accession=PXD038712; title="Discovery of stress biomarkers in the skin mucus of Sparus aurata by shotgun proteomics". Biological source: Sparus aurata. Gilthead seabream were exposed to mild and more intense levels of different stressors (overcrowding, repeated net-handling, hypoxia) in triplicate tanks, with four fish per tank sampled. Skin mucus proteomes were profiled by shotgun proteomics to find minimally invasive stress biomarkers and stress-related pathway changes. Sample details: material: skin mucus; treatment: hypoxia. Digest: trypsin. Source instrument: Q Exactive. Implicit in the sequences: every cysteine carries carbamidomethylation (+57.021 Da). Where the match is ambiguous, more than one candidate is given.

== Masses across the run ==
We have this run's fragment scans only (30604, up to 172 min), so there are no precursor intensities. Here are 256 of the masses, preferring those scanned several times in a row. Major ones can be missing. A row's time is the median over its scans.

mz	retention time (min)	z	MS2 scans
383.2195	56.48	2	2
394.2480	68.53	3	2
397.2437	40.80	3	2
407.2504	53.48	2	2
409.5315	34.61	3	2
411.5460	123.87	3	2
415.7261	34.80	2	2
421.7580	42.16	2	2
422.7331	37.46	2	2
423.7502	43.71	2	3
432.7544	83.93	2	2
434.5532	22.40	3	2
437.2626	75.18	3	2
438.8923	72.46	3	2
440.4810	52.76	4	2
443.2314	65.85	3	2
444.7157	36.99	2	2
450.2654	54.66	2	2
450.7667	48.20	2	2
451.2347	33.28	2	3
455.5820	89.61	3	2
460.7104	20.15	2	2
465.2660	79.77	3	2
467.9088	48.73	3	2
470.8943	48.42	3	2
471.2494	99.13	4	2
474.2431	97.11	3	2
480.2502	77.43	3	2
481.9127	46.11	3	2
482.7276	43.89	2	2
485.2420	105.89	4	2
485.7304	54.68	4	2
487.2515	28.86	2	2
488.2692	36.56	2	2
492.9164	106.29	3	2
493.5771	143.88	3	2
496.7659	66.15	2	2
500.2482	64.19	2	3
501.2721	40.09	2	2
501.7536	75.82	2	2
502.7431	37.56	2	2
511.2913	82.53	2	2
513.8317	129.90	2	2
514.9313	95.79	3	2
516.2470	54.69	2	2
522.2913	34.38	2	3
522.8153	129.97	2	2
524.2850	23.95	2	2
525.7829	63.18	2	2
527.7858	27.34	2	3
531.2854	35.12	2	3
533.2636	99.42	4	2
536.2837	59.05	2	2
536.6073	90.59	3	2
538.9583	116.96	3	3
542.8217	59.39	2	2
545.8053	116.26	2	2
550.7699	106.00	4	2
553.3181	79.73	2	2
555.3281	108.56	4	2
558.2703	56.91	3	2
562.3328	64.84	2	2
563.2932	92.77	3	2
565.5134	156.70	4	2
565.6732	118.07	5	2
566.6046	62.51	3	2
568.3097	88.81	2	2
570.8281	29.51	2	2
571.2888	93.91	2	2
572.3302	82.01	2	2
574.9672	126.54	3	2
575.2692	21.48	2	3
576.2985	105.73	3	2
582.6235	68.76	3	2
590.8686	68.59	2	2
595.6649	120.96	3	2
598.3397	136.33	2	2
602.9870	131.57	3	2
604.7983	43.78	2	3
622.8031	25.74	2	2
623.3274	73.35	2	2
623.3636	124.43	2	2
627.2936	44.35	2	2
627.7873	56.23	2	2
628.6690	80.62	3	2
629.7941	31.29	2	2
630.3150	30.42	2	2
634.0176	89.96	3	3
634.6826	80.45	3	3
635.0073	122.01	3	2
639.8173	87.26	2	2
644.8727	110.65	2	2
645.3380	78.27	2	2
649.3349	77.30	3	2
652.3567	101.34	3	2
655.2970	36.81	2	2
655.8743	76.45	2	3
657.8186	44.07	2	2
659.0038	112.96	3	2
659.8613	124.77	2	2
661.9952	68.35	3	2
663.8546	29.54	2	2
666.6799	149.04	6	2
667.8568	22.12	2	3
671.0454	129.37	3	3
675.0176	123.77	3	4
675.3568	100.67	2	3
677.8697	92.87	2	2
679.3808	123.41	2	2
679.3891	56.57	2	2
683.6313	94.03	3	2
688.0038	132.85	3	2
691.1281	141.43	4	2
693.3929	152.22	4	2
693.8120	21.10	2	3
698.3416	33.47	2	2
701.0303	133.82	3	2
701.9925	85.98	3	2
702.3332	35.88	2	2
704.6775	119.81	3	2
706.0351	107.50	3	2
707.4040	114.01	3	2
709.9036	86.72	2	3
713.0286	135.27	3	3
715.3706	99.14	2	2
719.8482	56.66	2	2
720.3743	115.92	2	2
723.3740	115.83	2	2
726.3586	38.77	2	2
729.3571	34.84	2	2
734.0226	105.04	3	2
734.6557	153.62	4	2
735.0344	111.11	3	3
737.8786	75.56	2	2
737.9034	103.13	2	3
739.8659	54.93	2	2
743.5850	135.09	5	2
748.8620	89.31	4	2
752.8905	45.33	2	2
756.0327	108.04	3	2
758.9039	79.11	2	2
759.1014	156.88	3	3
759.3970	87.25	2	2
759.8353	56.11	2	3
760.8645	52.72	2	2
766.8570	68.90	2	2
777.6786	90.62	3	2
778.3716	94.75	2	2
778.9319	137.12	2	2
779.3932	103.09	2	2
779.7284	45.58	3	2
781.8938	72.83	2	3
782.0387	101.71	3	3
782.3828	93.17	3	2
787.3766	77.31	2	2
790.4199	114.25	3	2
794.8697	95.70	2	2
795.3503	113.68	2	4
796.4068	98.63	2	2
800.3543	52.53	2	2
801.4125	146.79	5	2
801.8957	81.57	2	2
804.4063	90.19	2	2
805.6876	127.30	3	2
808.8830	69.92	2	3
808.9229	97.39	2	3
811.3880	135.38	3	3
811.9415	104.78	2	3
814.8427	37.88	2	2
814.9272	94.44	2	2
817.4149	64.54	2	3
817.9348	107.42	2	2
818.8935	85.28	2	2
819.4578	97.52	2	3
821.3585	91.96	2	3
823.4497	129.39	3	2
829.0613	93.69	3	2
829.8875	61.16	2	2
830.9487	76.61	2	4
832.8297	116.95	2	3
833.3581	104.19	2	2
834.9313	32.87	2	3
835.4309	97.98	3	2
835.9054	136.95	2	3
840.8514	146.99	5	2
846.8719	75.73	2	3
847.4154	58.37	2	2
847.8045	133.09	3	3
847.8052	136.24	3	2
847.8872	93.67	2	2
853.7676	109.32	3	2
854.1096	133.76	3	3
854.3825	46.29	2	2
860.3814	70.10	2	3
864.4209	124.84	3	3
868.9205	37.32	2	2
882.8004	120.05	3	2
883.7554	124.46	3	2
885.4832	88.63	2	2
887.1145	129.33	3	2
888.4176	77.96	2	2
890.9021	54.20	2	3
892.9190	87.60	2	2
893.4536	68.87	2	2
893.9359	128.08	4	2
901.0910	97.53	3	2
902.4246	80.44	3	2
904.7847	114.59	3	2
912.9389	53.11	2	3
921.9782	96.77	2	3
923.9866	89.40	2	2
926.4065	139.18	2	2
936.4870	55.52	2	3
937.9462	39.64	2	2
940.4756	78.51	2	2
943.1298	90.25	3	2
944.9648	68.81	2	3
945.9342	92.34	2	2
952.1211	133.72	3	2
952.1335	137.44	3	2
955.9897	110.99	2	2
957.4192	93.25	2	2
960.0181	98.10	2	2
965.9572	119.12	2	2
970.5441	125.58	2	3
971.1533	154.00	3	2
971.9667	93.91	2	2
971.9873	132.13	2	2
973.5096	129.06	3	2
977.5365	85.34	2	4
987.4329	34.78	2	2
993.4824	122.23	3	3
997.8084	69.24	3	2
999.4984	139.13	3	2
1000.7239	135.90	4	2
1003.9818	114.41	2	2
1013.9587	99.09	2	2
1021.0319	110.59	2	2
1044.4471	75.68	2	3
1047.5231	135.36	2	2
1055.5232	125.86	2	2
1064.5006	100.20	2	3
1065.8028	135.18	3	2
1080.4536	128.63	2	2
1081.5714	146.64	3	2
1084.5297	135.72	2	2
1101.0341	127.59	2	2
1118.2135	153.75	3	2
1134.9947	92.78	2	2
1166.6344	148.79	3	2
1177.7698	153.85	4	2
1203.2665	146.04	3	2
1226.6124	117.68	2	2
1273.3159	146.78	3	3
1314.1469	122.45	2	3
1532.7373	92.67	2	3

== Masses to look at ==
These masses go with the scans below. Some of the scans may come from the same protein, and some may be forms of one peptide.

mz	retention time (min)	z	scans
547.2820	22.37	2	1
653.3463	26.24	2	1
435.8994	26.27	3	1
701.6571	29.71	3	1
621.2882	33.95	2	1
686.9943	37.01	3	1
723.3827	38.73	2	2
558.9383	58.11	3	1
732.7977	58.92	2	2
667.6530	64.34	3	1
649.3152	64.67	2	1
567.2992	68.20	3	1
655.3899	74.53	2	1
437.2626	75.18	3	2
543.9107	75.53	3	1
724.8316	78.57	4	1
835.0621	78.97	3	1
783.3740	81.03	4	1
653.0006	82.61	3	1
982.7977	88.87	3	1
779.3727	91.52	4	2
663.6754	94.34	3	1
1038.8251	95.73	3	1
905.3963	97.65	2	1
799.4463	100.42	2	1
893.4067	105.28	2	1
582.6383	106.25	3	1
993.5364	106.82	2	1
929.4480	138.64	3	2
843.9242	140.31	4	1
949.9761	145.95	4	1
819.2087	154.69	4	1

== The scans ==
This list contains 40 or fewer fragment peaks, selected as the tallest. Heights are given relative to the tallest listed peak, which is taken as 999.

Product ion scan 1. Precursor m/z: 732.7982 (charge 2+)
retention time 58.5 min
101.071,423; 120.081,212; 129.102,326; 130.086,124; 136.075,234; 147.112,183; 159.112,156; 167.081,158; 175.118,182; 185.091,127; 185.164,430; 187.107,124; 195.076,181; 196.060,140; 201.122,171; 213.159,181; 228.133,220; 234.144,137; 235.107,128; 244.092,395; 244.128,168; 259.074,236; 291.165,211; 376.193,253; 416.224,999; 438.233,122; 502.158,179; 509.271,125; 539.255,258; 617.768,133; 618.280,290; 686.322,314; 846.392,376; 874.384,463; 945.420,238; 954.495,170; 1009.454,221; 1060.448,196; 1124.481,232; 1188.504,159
Interpreted peaks: y1 175.118 | y3 376.193 | y4 539.255 | y5 686.322 | y7 874.384 | y8 945.420 | y9 1060.448 | y10 1188.504 | b2-H2O 259.074 | b4-H2O 502.158 | int DAG 244.092 | Q immonium 101.071 | F immonium 120.081 | Y immonium 136.075
Interpretation: EM[Oxidation]QDAGMFYSNR
Assignment confidence: 99%
From: Adenylyl cyclase-associated protein (CAP1, A0A671U7N5)
Likely interfering peptide: IVQDYLDSDPSGR, 2+, precursor 732.85. Ions: b2 213.159 | y4 416.224 | y6 618.280 | y8 846.392 | y9 1009.454 | y10 1124.481

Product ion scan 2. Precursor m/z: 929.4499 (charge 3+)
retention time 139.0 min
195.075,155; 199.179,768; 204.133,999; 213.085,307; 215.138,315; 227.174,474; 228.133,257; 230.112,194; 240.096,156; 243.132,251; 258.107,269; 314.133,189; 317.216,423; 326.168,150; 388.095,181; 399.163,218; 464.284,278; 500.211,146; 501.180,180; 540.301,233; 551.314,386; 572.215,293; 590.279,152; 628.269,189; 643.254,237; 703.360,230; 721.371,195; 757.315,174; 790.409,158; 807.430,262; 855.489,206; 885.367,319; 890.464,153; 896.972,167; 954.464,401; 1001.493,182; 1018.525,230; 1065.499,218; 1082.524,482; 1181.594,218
Interpreted peaks: none
Interpretation: no reliable match

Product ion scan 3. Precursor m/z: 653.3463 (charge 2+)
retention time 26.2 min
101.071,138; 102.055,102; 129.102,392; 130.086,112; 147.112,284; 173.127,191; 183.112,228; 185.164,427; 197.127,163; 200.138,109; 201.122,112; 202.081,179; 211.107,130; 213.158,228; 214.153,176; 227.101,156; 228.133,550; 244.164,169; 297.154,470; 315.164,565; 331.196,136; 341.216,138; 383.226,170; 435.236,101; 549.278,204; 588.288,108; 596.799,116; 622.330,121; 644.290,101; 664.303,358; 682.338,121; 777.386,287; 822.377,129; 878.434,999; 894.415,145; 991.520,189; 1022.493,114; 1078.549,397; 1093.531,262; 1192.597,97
Interpreted peaks: y1 147.112 | y3 435.236 | y4 549.278 | y5 664.303 | y6 777.386 | y7 878.434 | y8 991.520 | y9 1078.549 | y10 1192.597 | y10²⁺ 596.799 | b2 228.133 | b3 315.164 | y1-H2O 129.102 | y1-NH3 130.086 | y10-NH3²⁺ 588.288 | b2-NH3 211.107 | b3-H2O 297.154 | a2 200.138 | int SI-CO 173.127 | int SI-H2O 183.112 | int SI 201.122 | int NS 202.081
Interpretation: INSITIDNCKK
Assignment confidence: 99%
From: Adenylyl cyclase-associated protein (CAP1, A0A671U7N5)

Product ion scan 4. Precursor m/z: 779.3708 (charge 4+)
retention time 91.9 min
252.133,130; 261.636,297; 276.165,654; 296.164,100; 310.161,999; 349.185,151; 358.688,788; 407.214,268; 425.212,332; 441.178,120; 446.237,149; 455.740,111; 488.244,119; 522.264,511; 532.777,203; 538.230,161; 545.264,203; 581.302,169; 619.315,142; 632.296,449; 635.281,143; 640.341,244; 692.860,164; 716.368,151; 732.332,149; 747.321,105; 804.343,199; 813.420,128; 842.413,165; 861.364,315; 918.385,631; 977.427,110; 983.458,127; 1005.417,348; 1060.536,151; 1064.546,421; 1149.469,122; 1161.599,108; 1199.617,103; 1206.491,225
Interpreted peaks: y2 276.165 | y4 488.244 | y5 545.264 | y6 632.296 | y7 747.321 | y8 804.343 | y9 861.364 | y10 918.385 | y11 1005.417 | y13 1149.469 | y14 1206.491 | y21²⁺ 977.427 | b6 425.212 | b7 522.264 | b8 619.315 | b9 716.368 | b10 813.420 | b13 1064.546 | b14 1161.599 | int PPG 252.133 | int PPPG 349.185 | int PPMD 441.178 | int PPPPG 446.237 | int PPPMD 538.230 | int PPPPMD 635.281
Interpretation: APAGGAPPPPPPGPPPPPMDLGGSSGGGDSGPDTR
Assignment confidence: 90%
Not ruled out: PAAGGAPPPPPPGPPPPPMDLGGSSGGGDSGPDTR, probability 5%
From: Adenylyl cyclase-associated protein (CAP1, A0A671U7N5)

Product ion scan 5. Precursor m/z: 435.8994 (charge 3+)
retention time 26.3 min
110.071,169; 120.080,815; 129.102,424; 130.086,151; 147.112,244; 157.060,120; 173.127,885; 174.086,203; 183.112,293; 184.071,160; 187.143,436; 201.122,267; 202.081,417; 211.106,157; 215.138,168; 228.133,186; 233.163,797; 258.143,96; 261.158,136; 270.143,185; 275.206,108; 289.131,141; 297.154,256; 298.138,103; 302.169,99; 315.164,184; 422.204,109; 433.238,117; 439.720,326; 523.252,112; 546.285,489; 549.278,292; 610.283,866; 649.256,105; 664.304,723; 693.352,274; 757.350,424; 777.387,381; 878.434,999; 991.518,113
Same neutral mass as scan 3, at another charge and at about the same time. The peaks in common include scan 3's b2, b3, y1, y4, y5, y6, y7 and y8.
Interpreted peaks: y1 147.112 | y2 275.206 | y4 549.278 | y5 664.304 | y6 777.387 | y7 878.434 | y7²⁺ 439.720 | y8 991.518 | b2 228.133 | b3 315.164 | y1-H2O 129.102 | y1-NH3 130.086 | b2-NH3 211.106 | b3-H2O 297.154 | b3-NH3 298.138 | int SIT 302.169
Interpretation: INSITIDNCKK
Assignment confidence: 99%
From: Adenylyl cyclase-associated protein (CAP1, A0A671U7N5)

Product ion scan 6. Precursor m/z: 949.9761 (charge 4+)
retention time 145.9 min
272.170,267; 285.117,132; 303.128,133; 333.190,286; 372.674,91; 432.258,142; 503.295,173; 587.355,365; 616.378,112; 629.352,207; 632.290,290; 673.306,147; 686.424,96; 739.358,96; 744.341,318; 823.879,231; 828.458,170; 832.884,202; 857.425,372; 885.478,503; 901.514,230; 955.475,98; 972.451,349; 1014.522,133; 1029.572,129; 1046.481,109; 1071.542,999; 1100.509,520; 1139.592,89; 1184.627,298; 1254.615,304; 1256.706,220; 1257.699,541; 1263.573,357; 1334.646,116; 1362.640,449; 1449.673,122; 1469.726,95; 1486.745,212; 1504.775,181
Interpreted peaks: y5 587.355 | y6 686.424 | y8 901.514 | y9 1029.572 | b8 955.475 | b10 1139.592 | b11 1254.615 | b12-NH3 1334.646 | b13-NH3 1449.673
Interpretation: QTRPAQSWLADPDAMEQGETPLTMLQSQVPMIVK
Assignment confidence: 60%
Not ruled out: something else, probability 40%
From: Cullin-associated and neddylation-dissociated 1 (CAND1, A0A671W972), if the peptide is right

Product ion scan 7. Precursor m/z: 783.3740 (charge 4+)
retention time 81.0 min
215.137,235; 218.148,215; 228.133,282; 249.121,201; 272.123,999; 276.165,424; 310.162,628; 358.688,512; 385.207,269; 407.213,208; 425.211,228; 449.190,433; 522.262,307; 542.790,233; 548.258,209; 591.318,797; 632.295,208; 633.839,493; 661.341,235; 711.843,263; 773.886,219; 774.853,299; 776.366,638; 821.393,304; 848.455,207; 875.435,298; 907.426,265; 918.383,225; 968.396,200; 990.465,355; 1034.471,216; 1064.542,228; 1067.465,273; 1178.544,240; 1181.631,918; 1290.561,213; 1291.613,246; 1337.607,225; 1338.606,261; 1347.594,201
Relative to scan 4, the neutral mass is about 16.01 Da heavier. The peaks in common include scan 4's b6, b7, b13, y2, y6 and y10.
Interpreted peaks: y2 276.165 | y6 632.295 | y10 918.383 | b6 425.211 | b7 522.262 | b13 1064.542
Interpretation: APAGGAPPPPPPGPPPPPM[Oxidation]DLGGSSGGGDSGPDTR
Assignment confidence: 60%
Not ruled out: something else, probability 40%
From: Adenylyl cyclase-associated protein (CAP1, A0A671U7N5), if the peptide is right

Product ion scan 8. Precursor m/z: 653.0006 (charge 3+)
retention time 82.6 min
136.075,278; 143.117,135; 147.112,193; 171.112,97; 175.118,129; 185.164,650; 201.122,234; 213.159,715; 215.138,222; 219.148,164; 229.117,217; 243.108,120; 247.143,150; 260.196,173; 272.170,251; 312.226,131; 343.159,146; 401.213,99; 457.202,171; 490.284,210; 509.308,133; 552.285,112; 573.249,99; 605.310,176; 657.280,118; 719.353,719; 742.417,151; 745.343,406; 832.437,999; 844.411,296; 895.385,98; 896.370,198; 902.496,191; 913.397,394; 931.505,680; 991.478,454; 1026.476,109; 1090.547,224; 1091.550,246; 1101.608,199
Interpreted peaks: y1 147.112 | y2 260.196 | y4 490.284 | y5 605.310 | y6 719.353 | y7 832.437 | y8 931.505 | y10 1101.608 | b2 229.117 | b3 343.159 | b6 657.280 | b9 913.397 | b10 1026.476 | b9-H2O 895.385 | b9-NH3 896.370 | a2 201.122 | int GL-CO 143.117 | int GL 171.112 | int LV-CO 185.164 | int LV 213.159 | int NQ 243.108
Interpretation: VENQEGAQGLVINDTELK
Assignment confidence: 99%
From: Adenylyl cyclase-associated protein (CAP1, A0A671U7N5)

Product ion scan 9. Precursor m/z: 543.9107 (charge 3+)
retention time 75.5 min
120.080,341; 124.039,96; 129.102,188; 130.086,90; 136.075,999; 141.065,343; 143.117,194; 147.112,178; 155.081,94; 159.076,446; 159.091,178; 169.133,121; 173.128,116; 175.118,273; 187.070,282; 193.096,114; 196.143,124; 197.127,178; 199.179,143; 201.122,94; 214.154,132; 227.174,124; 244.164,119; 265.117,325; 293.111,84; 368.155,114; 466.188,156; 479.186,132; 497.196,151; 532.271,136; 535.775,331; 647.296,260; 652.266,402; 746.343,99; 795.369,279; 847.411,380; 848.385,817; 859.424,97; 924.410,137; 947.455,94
Interpreted peaks: y1 175.118 | y3 466.188 | y4 652.266 | y6 848.385 | y7 947.455 | b2 187.070 | a2 159.076 | int TEH 368.155 | int ETEH 497.196 | W immonium 159.091
Interpretation: GEETEHVPVWCMR
Assignment confidence: 99%
From: Uroporphyrinogen decarboxylase (UROD, A0A671WWX7)

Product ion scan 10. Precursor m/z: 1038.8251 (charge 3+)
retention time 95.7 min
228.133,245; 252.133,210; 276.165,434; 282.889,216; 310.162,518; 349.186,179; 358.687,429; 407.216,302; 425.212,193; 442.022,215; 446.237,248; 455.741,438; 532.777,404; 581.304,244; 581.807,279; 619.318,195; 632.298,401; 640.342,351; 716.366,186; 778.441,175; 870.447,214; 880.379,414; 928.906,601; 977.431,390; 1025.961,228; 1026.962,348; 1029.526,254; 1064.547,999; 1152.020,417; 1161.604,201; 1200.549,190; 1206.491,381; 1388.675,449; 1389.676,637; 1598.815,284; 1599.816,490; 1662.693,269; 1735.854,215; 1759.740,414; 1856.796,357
Interpreted peaks: y2 276.165 | y6 632.298 | y14 1206.491 | y18 1662.693 | y19 1759.740 | y19²⁺ 880.379 | y20 1856.796 | y20²⁺ 928.906 | y21²⁺ 977.431 | y22²⁺ 1025.961 | b6 425.212 | b8 619.318 | b9 716.366 | b13 1064.547 | b14 1161.604 | int LGG 228.133 | int PPG 252.133 | int PPPG 349.186 | int PPPPG 446.237
Interpretation: PAAGGAPPPPPPGPPPPPMDLGGSSGGGDSGPDTR
Assignment confidence: 40%
Not ruled out: APAGGAPPPPPPGPPPPPMDLGGSSGGGDSGPDTR, probability 35%; something else, probability 25%

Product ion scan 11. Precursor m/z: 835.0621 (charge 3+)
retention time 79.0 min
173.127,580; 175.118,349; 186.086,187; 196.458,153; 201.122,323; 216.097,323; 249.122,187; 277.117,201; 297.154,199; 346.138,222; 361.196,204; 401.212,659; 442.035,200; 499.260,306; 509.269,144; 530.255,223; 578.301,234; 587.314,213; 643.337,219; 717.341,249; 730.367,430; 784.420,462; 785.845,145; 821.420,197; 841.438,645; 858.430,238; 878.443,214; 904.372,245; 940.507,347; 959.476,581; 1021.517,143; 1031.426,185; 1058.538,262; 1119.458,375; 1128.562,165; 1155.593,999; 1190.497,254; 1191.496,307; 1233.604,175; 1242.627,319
Interpreted peaks: y1 175.118 | y3 401.212 | y4 530.255 | y5 643.337 | y6 730.367 | y7 858.430 | y8 959.476 | y9 1058.538 | y10 1155.593 | y10²⁺ 578.301 | y11 1242.627 | b3 216.097 | b4-H2O 297.154 | int SL-CO 173.127 | int GQ 186.086 | int SL 201.122
Interpretation: AGSVSCEASLNGQSPVTQSLEPER
Assignment confidence: 90%
From: Ig-like domain-containing protein (A0A671VD15)

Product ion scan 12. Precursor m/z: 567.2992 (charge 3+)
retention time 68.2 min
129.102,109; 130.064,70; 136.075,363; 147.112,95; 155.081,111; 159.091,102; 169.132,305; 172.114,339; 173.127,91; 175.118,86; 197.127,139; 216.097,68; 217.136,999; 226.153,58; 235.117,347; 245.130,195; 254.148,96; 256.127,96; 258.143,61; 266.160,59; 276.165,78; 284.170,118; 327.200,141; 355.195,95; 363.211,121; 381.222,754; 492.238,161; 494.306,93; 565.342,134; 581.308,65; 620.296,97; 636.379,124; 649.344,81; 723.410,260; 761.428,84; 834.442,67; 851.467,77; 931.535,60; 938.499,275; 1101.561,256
Interpreted peaks: y1 147.112 | y2 284.170 | y3 381.222 | y4 494.306 | y5 565.342 | y6 636.379 | y7 723.410 | y8 851.467 | y9 938.499 | y10 1101.561 | y12²⁺ 649.344 | b2 245.130 | y1-H2O 129.102 | y2-H2O 266.160 | y3-H2O 363.211 | y8-NH3 834.442 | b6-H2O 581.308 | a2 217.136 | int GP 155.081 | int PV-CO 169.132 | int PV 197.127 | int SQ 216.097 | int PH 235.117 | int GPV 254.148 | int TGP 256.127 | int TGPV 355.195 | Y immonium 136.075
Interpretation: MLTGPVYSQSAALPHK
Assignment confidence: 99%
From: Cullin-associated and neddylation-dissociated 1 (CAND1, A0A671W972)

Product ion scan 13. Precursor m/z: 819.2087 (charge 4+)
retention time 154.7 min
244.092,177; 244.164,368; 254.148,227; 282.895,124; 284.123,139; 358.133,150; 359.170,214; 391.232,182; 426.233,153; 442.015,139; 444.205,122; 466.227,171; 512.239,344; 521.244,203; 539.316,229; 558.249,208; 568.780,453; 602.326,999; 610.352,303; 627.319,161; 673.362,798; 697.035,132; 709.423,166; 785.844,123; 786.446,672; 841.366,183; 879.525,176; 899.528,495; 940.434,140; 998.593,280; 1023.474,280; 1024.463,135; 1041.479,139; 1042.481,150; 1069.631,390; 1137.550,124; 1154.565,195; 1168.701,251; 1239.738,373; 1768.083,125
Interpreted peaks: y2 244.164 | y3 391.232 | y5 602.326 | y6 673.362 | y7 786.446 | y8 899.528 | y9 998.593 | y10 1069.631 | y11 1168.701 | y12 1239.738 | b4 444.205 | b5 558.249 | b8 841.366 | b9 940.434 | b10 1041.479 | b11 1154.565 | b10-H2O 1023.474 | b10-NH3 1024.463 | int NE 244.092 | int PGE 284.123 | int NEN 358.133 | int PNF 359.170 | int PLTN 426.233 | int PLTNL 539.316 | int PLTNLA 610.352 | b10 isotope 1042.481
Interpretation: TVNENPGEVTLVATAPLTNLAVAVLLAPNFPK
Assignment confidence: 99%
From: a variant or close relative of Inosine-uridine preferring nucleoside hydrolase-like (LOC115576895, A0A671UFI0)

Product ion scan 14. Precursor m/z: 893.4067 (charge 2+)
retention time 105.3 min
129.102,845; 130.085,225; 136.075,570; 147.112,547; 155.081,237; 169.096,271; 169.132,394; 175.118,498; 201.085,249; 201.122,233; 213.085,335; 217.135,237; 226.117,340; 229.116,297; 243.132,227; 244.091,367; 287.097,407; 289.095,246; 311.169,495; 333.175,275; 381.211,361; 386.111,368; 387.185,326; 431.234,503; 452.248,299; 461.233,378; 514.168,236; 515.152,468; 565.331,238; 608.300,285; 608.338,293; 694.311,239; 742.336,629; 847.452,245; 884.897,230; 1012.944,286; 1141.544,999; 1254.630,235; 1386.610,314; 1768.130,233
Interpreted peaks: y1 147.112 | y3 333.175 | y4 461.233 | y5 608.300 | y10 1141.544 | y11 1254.630 | b2 289.095 | y1-H2O 129.102 | y1-NH3 130.085 | b3-NH3 386.111 | b4-H2O 514.168 | b4-NH3 515.152 | p-NH3²⁺ 884.897 | Y immonium 136.075
Interpretation: QCNELGAEYLFQADK
Assignment confidence: 99%
From: Glutamate decarboxylase 3 (gad3, A0A671VKH2)

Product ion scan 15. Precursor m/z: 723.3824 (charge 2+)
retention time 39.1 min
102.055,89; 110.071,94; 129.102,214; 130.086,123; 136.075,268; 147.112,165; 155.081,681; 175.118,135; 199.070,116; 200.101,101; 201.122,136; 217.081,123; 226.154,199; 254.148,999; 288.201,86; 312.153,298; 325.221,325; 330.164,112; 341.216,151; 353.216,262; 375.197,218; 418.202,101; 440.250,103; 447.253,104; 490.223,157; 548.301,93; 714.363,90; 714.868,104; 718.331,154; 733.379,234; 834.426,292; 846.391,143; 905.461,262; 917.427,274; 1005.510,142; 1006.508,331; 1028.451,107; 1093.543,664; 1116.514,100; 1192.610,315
Interpreted peaks: none
Interpretation: no confident match
Some peaks fit a peptide that may have been co-isolated: ESLAQAQDIDGGGGK, 2+, precursor 723.35. Ions: y1 147.112 | b2 217.081 | b3 330.164 | y5 375.197 | y6 490.223 | y9 846.391 | y10 917.427

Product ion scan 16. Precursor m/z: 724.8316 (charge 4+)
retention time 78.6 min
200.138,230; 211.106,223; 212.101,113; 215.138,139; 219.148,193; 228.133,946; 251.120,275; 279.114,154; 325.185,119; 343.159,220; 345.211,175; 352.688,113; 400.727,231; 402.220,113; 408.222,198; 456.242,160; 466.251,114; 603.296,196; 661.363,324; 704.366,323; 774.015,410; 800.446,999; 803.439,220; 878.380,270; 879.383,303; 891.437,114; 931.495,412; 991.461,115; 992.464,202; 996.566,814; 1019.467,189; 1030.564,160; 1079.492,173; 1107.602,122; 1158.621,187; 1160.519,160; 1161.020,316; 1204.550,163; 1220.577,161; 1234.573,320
Interpreted peaks: y5 603.296 | y20²⁺ 1160.519 | y20³⁺ 774.015 | b2 228.133 | b2-NH3 211.106 | a2 200.138 | int KPTE 456.242 | y20²⁺ isotope 1161.020
Interpretation: VQMFAPNADQMHVVNHCEGKPTEEK
Assignment confidence: 60%
Not ruled out: something else, probability 40%
From: Si:ch211-153b23.5 (si:ch211-153b23.5, A0A671W9C1), if the peptide is right

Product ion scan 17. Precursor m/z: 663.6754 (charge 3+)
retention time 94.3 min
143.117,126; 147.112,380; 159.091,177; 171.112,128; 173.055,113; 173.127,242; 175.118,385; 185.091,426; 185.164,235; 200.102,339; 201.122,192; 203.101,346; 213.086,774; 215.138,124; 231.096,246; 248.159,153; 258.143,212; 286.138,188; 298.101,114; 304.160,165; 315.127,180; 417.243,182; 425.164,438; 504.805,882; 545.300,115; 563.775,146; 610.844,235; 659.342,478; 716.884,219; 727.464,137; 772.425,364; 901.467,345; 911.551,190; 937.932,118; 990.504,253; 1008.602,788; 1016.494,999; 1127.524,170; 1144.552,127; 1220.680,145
Interpreted peaks: y1 147.112 | y6 727.464 | y8 911.551 | y9 1008.602 | y9²⁺ 504.805 | y11 1220.680 | y11²⁺ 610.844 | y13²⁺ 716.884 | b2 173.055 | b3 286.138 | a3 258.143 | int PDPD 425.164
Interpretation: DGLGDVPDPDPPSPELLKK
Assignment confidence: 90%
From: Inosine-uridine preferring nucleoside hydrolase-like (LOC115576895, A0A671UFI0)

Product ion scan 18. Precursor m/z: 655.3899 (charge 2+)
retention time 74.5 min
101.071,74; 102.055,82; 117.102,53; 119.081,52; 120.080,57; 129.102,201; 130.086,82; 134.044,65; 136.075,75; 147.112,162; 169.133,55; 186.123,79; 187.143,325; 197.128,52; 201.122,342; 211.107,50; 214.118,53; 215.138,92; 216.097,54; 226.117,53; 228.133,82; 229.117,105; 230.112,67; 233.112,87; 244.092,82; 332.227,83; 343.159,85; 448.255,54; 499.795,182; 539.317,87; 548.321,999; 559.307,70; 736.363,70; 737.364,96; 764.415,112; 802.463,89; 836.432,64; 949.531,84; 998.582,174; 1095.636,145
Interpreted peaks: y1 147.112 | y3 332.227 | y7 802.463 | y9 998.582 | y9²⁺ 499.795 | y10 1095.636 | y10²⁺ 548.321 | b2 215.138 | y1-H2O 129.102 | y1-NH3 130.086 | y10-H2O²⁺ 539.317 | b2-H2O 197.128 | a2 187.143 | int GK 186.123 | int LD-CO 201.122 | int LD 229.117 | E immonium 102.055
Interpretation: TLPPVLELDGKK
Assignment confidence: 90%
From: Adenylyl cyclase-associated protein (CAP1, A0A671U7N5)

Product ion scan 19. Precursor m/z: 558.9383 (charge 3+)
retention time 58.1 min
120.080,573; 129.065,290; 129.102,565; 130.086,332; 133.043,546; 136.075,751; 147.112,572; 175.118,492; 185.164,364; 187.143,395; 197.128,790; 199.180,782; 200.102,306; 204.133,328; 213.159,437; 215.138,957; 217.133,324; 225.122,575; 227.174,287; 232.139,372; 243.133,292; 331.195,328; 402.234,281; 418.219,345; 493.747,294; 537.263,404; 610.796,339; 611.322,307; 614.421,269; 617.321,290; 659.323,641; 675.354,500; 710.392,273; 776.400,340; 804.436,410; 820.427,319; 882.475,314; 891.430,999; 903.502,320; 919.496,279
Interpreted peaks: y1 147.112 | y3 331.195 | y4 402.234 | y9²⁺ 493.747 | y10²⁺ 537.263 | y11²⁺ 610.796 | y12²⁺ 659.323 | b2 243.133 | y1-H2O 129.102 | y1-NH3 130.086 | b2-H2O 225.122 | a2 215.138 | F immonium 120.080
Interpretation: EIDPFSPTRDDAPSK
Assignment confidence: 99%
From: Inositol-1-monophosphatase (IMPA1, A0A671Z4X4)

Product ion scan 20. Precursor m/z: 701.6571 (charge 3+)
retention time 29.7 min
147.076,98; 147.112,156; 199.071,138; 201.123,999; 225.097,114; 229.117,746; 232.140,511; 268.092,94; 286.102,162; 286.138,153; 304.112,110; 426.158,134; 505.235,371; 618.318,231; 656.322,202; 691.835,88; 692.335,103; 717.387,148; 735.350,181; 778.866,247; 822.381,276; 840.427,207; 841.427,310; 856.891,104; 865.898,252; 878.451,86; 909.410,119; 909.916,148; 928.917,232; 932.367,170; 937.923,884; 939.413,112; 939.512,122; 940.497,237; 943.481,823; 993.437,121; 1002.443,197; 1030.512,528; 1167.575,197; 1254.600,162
Interpreted peaks: y2 232.140 | y5 505.235 | y6 618.318 | y7 717.387 | y9 943.481 | y10 1030.512 | y11 1167.575 | y12 1254.600 | y14²⁺ 691.835 | y15²⁺ 735.350 | y16²⁺ 778.866 | y17²⁺ 822.381 | y18²⁺ 865.898 | y19²⁺ 909.410 | y20²⁺ 937.923 | y21²⁺ 1002.443 | b2 229.117 | b3 286.138 | y18-H2O²⁺ 856.891 | y20-H2O²⁺ 928.917 | y21-H2O²⁺ 993.437 | a2 201.123 | int SH 225.097 | y14²⁺ isotope 692.335 | y19²⁺ isotope 909.916
Interpretation: VEGSSSSSGASHSPEVLGTDGR
Assignment confidence: 99%
From: a variant or close relative of Ig-like domain-containing protein (A0A671VD15)

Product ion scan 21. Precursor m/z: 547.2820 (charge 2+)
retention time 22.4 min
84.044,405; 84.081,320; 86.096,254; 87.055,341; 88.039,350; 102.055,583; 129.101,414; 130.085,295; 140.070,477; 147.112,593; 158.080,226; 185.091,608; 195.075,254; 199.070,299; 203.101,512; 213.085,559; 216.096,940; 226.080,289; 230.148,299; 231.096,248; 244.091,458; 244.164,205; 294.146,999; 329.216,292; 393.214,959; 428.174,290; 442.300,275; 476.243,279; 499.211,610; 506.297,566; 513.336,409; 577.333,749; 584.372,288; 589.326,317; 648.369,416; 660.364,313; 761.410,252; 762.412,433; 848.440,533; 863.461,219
Interpreted peaks: y1 147.112 | y2 294.146 | y3 393.214 | y4 506.297 | y5 577.333 | y6 648.369 | y7 762.412 | y8 863.461 | b2 231.096 | y1-H2O 129.101 | y1-NH3 130.085 | y2-CH4SO 230.148 | y3-CH4SO 329.216 | y4-CH4SO 442.300 | y5-CH4SO 513.336 | y6-CH4SO 584.372 | b2-H2O 213.085 | b4-H2O 428.174 | b5-H2O 499.211 | a1 102.055 | a2 203.101 | int TN 216.096 | E-H2O immonium 84.044 | K-NH3 immonium 84.081 | L/I immonium 86.096 | N immonium 87.055
Interpretation: ETTNAAIVM[Oxidation]K
Assignment confidence: 99%
From: Glia maturation factor (gmfg, A0A671UPP9)
Likely interfering peptide: NESTAIETAR, 2+, precursor 546.27. Ions: b2 244.091 | y4 476.243 | y5 589.326 | y6 660.364 | y7 761.410 | y8 848.440

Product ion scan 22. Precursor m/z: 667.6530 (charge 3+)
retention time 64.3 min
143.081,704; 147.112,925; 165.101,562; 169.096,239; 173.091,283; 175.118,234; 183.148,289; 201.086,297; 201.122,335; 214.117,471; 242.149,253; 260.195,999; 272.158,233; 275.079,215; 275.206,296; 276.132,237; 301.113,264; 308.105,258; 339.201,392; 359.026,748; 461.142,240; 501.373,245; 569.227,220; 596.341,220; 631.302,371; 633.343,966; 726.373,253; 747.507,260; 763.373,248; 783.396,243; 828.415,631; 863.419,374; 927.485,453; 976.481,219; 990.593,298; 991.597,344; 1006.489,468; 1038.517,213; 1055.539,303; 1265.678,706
Interpreted peaks: y1 147.112 | y2 260.195 | y7 828.415 | y8 927.485 | y9 1055.539 | y11 1265.678 | y11²⁺ 633.343 | y13²⁺ 726.373 | y14²⁺ 783.396 | b3 276.132 | y9-NH3 1038.517 | int LQ 242.149 | int CN 275.079 | int NGE 301.113 | int FC 308.105 | int PLQ 339.201 | int CNGE 461.142
Interpretation: GAFCNGEPLQVSHQTDIK
Assignment confidence: 99%
From: Inositol-1-monophosphatase (IMPA1, A0A671Z4X4)
Likely interfering peptide: AAAENEFVLLKK, 2+, precursor 666.88. Ions: b2 143.081 | b3 214.117 | y2 275.206 | y4 501.373 | y6 747.507 | y8 990.593

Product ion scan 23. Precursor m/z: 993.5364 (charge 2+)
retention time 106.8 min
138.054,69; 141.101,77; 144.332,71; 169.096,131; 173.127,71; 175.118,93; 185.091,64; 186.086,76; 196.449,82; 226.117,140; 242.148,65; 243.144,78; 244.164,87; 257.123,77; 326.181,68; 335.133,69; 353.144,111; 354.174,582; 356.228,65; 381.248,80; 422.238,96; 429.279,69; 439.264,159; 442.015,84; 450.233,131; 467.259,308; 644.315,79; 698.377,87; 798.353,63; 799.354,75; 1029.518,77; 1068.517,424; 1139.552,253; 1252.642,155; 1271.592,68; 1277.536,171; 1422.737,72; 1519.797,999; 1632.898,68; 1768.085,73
Interpreted peaks: y1 175.118 | y6 644.315 | y10 1068.517 | y11 1139.552 | y12 1252.642 | y14 1422.737 | y15 1519.797 | b2 169.096 | b3 226.117 | b4 354.174 | b5 467.259 | b5-NH3 450.233 | a2 141.101 | a4 326.181 | a5 439.264 | int PS 185.091 | int GQ 186.086 | int QL 242.148 | int QQ 257.123 | int LPGL 381.248
Interpretation: PAGQLPGLLAPAQQPSGPMR
Assignment confidence: 99%
From: RNA helicase (ddx61, A0A671WIK5)

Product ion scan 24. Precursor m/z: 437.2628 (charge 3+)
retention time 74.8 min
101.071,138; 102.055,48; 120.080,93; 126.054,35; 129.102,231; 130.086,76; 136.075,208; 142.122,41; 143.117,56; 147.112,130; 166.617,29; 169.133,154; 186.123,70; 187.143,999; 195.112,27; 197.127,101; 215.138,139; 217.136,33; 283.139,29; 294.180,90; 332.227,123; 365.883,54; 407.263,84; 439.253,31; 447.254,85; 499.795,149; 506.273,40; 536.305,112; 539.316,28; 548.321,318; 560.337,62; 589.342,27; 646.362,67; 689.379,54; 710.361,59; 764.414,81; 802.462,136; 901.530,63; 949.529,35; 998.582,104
The same neutral mass as scan 18, in a different charge state and at about the same time. The peaks in common include that scan's b2, y1, y3, y7, y9, y9²⁺ and y10²⁺.
Interpreted peaks: y1 147.112 | y3 332.227 | y3²⁺ 166.617 | y4 447.254 | y5 560.337 | y6 689.379 | y7 802.462 | y8 901.530 | y9 998.582 | y9²⁺ 499.795 | y10²⁺ 548.321 | y10³⁺ 365.883 | b2 215.138 | y1-H2O 129.102 | y1-NH3 130.086 | y10-H2O²⁺ 539.316 | b2-H2O 197.127 | b3-H2O 294.180 | a2 187.143 | int GK 186.123 | int PP 195.112 | int LPPV 407.263 | int PVLE 439.253 | int PPVLE 536.305 | E immonium 102.055
Interpretation: TLPPVLELDGKK
Assignment confidence: 99%
From: Adenylyl cyclase-associated protein (CAP1, A0A671U7N5)

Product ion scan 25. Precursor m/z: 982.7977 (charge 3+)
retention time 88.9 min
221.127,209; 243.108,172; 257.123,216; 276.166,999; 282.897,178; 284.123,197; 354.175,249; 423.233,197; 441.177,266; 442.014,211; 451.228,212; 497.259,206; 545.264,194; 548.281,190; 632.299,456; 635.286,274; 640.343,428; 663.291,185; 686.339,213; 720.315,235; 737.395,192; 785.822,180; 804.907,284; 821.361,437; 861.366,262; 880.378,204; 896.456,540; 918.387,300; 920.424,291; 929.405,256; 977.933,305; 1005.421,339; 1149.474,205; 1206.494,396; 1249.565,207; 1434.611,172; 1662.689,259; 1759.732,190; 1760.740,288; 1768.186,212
Relative to scan 4, this peptide measures about 168.08 Da lighter. The peaks in common include scan 4's y2, y5, y6, y9, y10, y11, y13 and y14. Moved by the same mass: scan 4's b6 to 257.123 (b4 here), b7 to 354.175 (b5 here), b8 to 451.228 (b6 here), b9 to 548.281 (b7 here), b13 to 896.456 (b11 here).
Interpreted peaks: y2 276.166 | y5 545.264 | y6 632.299 | y9 861.366 | y10 918.387 | y11 1005.421 | y13 1149.474 | y14 1206.494 | y16 1434.611 | y18 1662.689 | y19²⁺ 880.378 | b4 257.123 | b5 354.175 | b6 451.228 | b7 548.281 | b11 896.456 | a6 423.233 | int PPMD 441.177 | int PPPPMD 635.286
Interpretation: AGGAPPPPPPGPPPPPMDLGGSSGGGDSGPDTR
Assignment confidence: 99%
From: Adenylyl cyclase-associated protein (CAP1, A0A671U7N5)

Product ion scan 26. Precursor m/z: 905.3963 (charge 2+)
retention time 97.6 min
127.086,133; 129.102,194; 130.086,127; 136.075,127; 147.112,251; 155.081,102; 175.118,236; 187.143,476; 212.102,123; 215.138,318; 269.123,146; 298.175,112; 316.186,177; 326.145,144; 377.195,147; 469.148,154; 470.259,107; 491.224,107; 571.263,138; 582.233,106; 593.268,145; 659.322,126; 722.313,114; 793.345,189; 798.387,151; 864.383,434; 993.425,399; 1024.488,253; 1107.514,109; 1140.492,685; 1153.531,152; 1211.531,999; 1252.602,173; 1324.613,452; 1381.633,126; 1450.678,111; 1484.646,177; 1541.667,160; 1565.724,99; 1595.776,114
Interpreted peaks: y1 175.118 | y3 377.195 | y5 593.268 | y6 722.313 | y7 793.345 | y8 864.383 | y9 993.425 | y10 1140.492 | y11 1211.531 | y12 1324.613 | y13 1484.646 | y14 1541.667 | b2 155.081 | b3 269.123 | b4 326.145 | b5-NH3 469.148 | b6-NH3 582.233 | a2 127.086 | int PN 212.102
Interpretation: GPNGCIAFEAAESEAMR
Assignment confidence: 99%
From: Myotrophin (MTPN, A0A671WRJ5)

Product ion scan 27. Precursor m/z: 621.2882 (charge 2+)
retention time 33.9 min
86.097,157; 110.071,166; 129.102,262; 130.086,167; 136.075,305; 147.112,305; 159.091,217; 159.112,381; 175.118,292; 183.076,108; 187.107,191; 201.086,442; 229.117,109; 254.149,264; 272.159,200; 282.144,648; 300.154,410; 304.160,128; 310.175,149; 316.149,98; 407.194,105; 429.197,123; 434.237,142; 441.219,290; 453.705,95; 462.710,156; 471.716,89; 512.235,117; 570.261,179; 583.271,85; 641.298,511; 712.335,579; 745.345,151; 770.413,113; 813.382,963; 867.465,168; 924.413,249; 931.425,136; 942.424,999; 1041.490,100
Interpreted peaks: y1 175.118 | y2 304.160 | y3 441.219 | y4 570.261 | y5 641.298 | y6 712.335 | y7 813.382 | y7²⁺ 407.194 | y8 942.424 | y8²⁺ 471.716 | y9 1041.490 | b2 201.086 | b3 300.154 | b4 429.197 | y8-H2O 924.413 | y8-H2O²⁺ 462.710 | b2-H2O 183.076 | b3-H2O 282.144 | b5-H2O 512.235 | b6-H2O 583.271 | a3 272.159 | int SV-CO 159.112 | int SV 187.107 | int VE 229.117 | int SVE 316.149 | H immonium 110.071
Interpretation: [Acetyl]-ASVETAAEHER
Assignment confidence: 90%
From: Exocyst complex component (EXOC6B, A0A671VBK1)

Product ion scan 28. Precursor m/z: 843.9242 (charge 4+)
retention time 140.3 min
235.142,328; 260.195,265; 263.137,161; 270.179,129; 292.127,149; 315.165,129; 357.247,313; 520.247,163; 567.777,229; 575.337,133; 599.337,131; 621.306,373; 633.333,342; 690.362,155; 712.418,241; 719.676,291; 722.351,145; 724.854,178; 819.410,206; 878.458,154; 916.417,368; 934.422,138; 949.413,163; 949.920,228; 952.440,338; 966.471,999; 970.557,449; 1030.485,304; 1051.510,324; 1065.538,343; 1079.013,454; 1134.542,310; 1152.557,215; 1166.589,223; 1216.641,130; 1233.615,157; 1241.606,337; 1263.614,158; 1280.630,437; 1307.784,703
Interpreted peaks: y2 260.195 | y7 878.458 | y10 1241.606 | y10²⁺ 621.306 | y17²⁺ 1030.485 | y18²⁺ 1079.013 | y18³⁺ 719.676 | b5 599.337 | b6 712.418 | b11 1216.641
Interpretation: LKDELISTTNTPPMYLQADPEHFDLQDLK
Assignment confidence: 90%
From: N(6)-adenosine-methyltransferase non-catalytic subunit METTL14 (METTL14, A0A671X2D4)

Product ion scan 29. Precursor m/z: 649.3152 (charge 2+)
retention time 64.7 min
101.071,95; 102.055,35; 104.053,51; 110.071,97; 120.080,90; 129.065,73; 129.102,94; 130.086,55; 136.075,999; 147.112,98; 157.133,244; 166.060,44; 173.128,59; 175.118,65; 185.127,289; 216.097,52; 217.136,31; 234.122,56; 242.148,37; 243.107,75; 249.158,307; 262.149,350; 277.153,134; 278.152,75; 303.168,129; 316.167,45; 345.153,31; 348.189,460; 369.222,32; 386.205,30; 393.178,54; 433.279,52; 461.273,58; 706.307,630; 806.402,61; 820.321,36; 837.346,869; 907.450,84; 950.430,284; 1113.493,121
Interpreted peaks: y1 175.118 | y2 262.149 | y7 706.307 | y8 837.346 | y9 950.430 | y10 1113.493 | b2 185.127 | b3 348.189 | b4 461.273 | y8-NH3 820.321 | a2 157.133 | a4 433.279 | int NT 216.097 | int LY-CO 249.158 | int LY 277.153 | M immonium 104.053 | Y immonium 136.075
Interpretation: ALYIMGGNTDSR
Assignment confidence: 99%
From: a variant or close relative of Inosine-uridine preferring nucleoside hydrolase-like (LOC115576895, A0A671UFI0)

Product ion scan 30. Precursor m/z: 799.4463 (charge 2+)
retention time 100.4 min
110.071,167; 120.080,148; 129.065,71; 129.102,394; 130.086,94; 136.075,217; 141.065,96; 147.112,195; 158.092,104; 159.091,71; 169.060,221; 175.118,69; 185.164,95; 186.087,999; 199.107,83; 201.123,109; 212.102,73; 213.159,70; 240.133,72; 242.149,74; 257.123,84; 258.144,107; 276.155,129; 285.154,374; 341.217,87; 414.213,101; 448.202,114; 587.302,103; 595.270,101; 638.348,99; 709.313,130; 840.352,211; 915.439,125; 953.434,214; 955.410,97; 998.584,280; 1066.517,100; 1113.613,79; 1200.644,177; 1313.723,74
Interpreted peaks: y1 147.112 | y2 276.155 | y9 998.584 | y10 1113.613 | y11 1200.644 | y12 1313.723 | b2 186.087 | b3 285.154 | y1-H2O 129.102 | y1-NH3 130.086 | y2-H2O 258.144 | b2-NH3 169.060 | a2 158.092 | int VL-CO 185.164 | int PT 199.107 | int LS 201.123 | int VL 213.159 | int LQ 242.149 | int QVL 341.217
Interpretation: GQVLSDPTVLQIAEK
Assignment confidence: 99%
From: Zgc:110366 (zgc:110366, A0A671XQB3)
Likely interfering peptide: ANANCLLMNFGDEK, 2+, precursor 798.86. Ions: b3 257.123 | y4 448.202 | y5 595.270 | y6 709.313 | y7 840.352 | y8 953.434 | y9 1066.517

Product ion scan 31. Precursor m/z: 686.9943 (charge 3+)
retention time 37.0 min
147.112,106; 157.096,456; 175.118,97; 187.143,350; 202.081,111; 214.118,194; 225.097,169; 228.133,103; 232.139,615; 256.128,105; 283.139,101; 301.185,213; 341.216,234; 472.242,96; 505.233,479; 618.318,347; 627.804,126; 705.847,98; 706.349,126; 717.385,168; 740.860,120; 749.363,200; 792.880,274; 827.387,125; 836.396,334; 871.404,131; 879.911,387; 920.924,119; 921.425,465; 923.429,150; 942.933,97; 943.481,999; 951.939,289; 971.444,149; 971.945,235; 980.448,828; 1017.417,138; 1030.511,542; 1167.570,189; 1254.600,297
Interpreted peaks: y1 175.118 | y2 232.139 | y5 505.233 | y6 618.318 | y7 717.385 | y9 943.481 | y9²⁺ 472.242 | y10 1030.511 | y11 1167.570 | y12 1254.600 | y12²⁺ 627.804 | y14²⁺ 705.847 | y15²⁺ 749.363 | y16²⁺ 792.880 | y17²⁺ 836.396 | y18²⁺ 879.911 | y19²⁺ 923.429 | y20²⁺ 951.939 | y21²⁺ 980.448 | b2 157.096 | b3 214.118 | b21²⁺ 942.933 | y17-H2O²⁺ 827.387 | y18-NH3²⁺ 871.404 | y21-H2O²⁺ 971.444 | b4-H2O 283.139 | int GGS 202.081 | int SH 225.097 | y14²⁺ isotope 706.349 | y21-H2O²⁺ isotope 971.945
Interpretation: VGGSSSSSGVSHSPEVLGTDGR
Assignment confidence: 99%
From: a variant or close relative of Ig-like domain-containing protein (A0A671VD15)

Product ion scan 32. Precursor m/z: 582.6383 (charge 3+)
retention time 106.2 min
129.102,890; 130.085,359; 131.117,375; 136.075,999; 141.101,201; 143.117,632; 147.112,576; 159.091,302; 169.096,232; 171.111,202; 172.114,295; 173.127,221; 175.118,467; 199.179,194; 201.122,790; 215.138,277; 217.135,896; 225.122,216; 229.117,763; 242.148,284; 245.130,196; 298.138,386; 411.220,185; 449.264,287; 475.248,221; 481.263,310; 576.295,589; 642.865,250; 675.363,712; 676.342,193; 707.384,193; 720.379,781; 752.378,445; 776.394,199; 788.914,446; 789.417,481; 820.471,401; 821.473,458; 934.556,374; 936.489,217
Interpreted peaks: y1 147.112 | y4 475.248 | y5 576.295 | y6 675.363 | b2 245.130 | y1-H2O 129.102 | y1-NH3 130.085 | a2 217.135 | int PAE 298.138 | int IPAE 411.220
Interpretation: MIPAELESSIVTAQEK
Assignment confidence: 90%
From: Glutamate decarboxylase 3 (gad3, A0A671VKH2)

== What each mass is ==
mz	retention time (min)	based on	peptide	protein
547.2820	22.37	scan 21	ETTNAAIVM[Oxidation]K	gmfg
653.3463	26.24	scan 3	INSITIDNCKK	CAP1
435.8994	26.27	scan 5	INSITIDNCKK	CAP1
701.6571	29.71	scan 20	VEGSSSSSGASHSPEVLGTDGR	a variant or close relative of Ig-like domain-containing protein (A0A671VD15)
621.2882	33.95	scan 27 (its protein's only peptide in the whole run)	[Acetyl]-ASVETAAEHER	EXOC6B (rests on one peptide)
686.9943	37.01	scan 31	VGGSSSSSGVSHSPEVLGTDGR	a variant or close relative of Ig-like domain-containing protein (A0A671VD15)
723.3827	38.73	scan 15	unknown	-
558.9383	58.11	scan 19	EIDPFSPTRDDAPSK	IMPA1
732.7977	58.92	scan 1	EM[Oxidation]QDAGMFYSNR	CAP1
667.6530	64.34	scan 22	GAFCNGEPLQVSHQTDIK	IMPA1
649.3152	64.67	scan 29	ALYIMGGNTDSR	a variant or close relative of Inosine-uridine preferring nucleoside hydrolase-like (A0A671UFI0)
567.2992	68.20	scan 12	MLTGPVYSQSAALPHK	CAND1
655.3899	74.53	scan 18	TLPPVLELDGKK	CAP1
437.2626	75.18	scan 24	TLPPVLELDGKK	CAP1
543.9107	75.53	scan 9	GEETEHVPVWCMR	UROD
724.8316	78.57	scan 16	VQMFAPNADQMHVVNHCEGKPTEEK (uncertain)	si:ch211-153b23.5, if the peptide is right
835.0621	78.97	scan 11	AGSVSCEASLNGQSPVTQSLEPER	Ig-like domain-containing protein (A0A671VD15)
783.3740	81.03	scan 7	APAGGAPPPPPPGPPPPPM[Oxidation]DLGGSSGGGDSGPDTR (uncertain)	CAP1, if the peptide is right
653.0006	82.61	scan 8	VENQEGAQGLVINDTELK	CAP1
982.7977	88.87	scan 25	AGGAPPPPPPGPPPPPMDLGGSSGGGDSGPDTR	CAP1
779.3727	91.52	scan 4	APAGGAPPPPPPGPPPPPMDLGGSSGGGDSGPDTR	CAP1
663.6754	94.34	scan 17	DGLGDVPDPDPPSPELLKK	Inosine-uridine preferring nucleoside hydrolase-like (A0A671UFI0)
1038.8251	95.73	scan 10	PAAGGAPPPPPPGPPPPPMDLGGSSGGGDSGPDTR (only a guess)	-
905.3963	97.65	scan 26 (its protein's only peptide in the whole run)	GPNGCIAFEAAESEAMR	MTPN (rests on one peptide)
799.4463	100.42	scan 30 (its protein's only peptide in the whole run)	GQVLSDPTVLQIAEK	Zgc:110366 (A0A671XQB3) (rests on one peptide)
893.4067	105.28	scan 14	QCNELGAEYLFQADK	gad3
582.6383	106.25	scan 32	MIPAELESSIVTAQEK	gad3
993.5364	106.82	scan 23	PAGQLPGLLAPAQQPSGPMR	ddx61
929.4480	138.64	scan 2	unknown	-
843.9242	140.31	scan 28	LKDELISTTNTPPMYLQADPEHFDLQDLK	METTL14
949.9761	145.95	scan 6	QTRPAQSWLADPDAMEQGETPLTMLQSQVPMIVK (uncertain)	CAND1, if the peptide is right
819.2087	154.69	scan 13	TVNENPGEVTLVATAPLTNLAVAVLLAPNFPK	a variant or close relative of Inosine-uridine preferring nucleoside hydrolase-like (A0A671UFI0)

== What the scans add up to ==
- Scans 1, 3, 4, 5, 8, 18, 24 and 25: 6 peptides of Adenylyl cyclase-associated protein (CAP1, A0A671U7N5). These scans cover residues 156-167, 223-257, 319-330, 333-350 and 369-379 of its 477 residues. Scan 7 may belong here too.
- Scans 11, 20 and 31: 3 peptides of Ig-like domain-containing protein (A0A671VD15) or of its close relatives.
- Scans 13, 17 and 29: 3 peptides of Inosine-uridine preferring nucleoside hydrolase-like (LOC115576895, A0A671UFI0) or of its close relatives.
- Scans 14 and 32: 2 peptides of Glutamate decarboxylase 3 (gad3, A0A671VKH2). These scans cover residues 261-276 and 368-382 of its 536 residues.
- Scans 19 and 22: 2 peptides of Inositol-1-monophosphatase (IMPA1, A0A671Z4X4). These scans cover residues 138-155 and 265-279 of its 282 residues.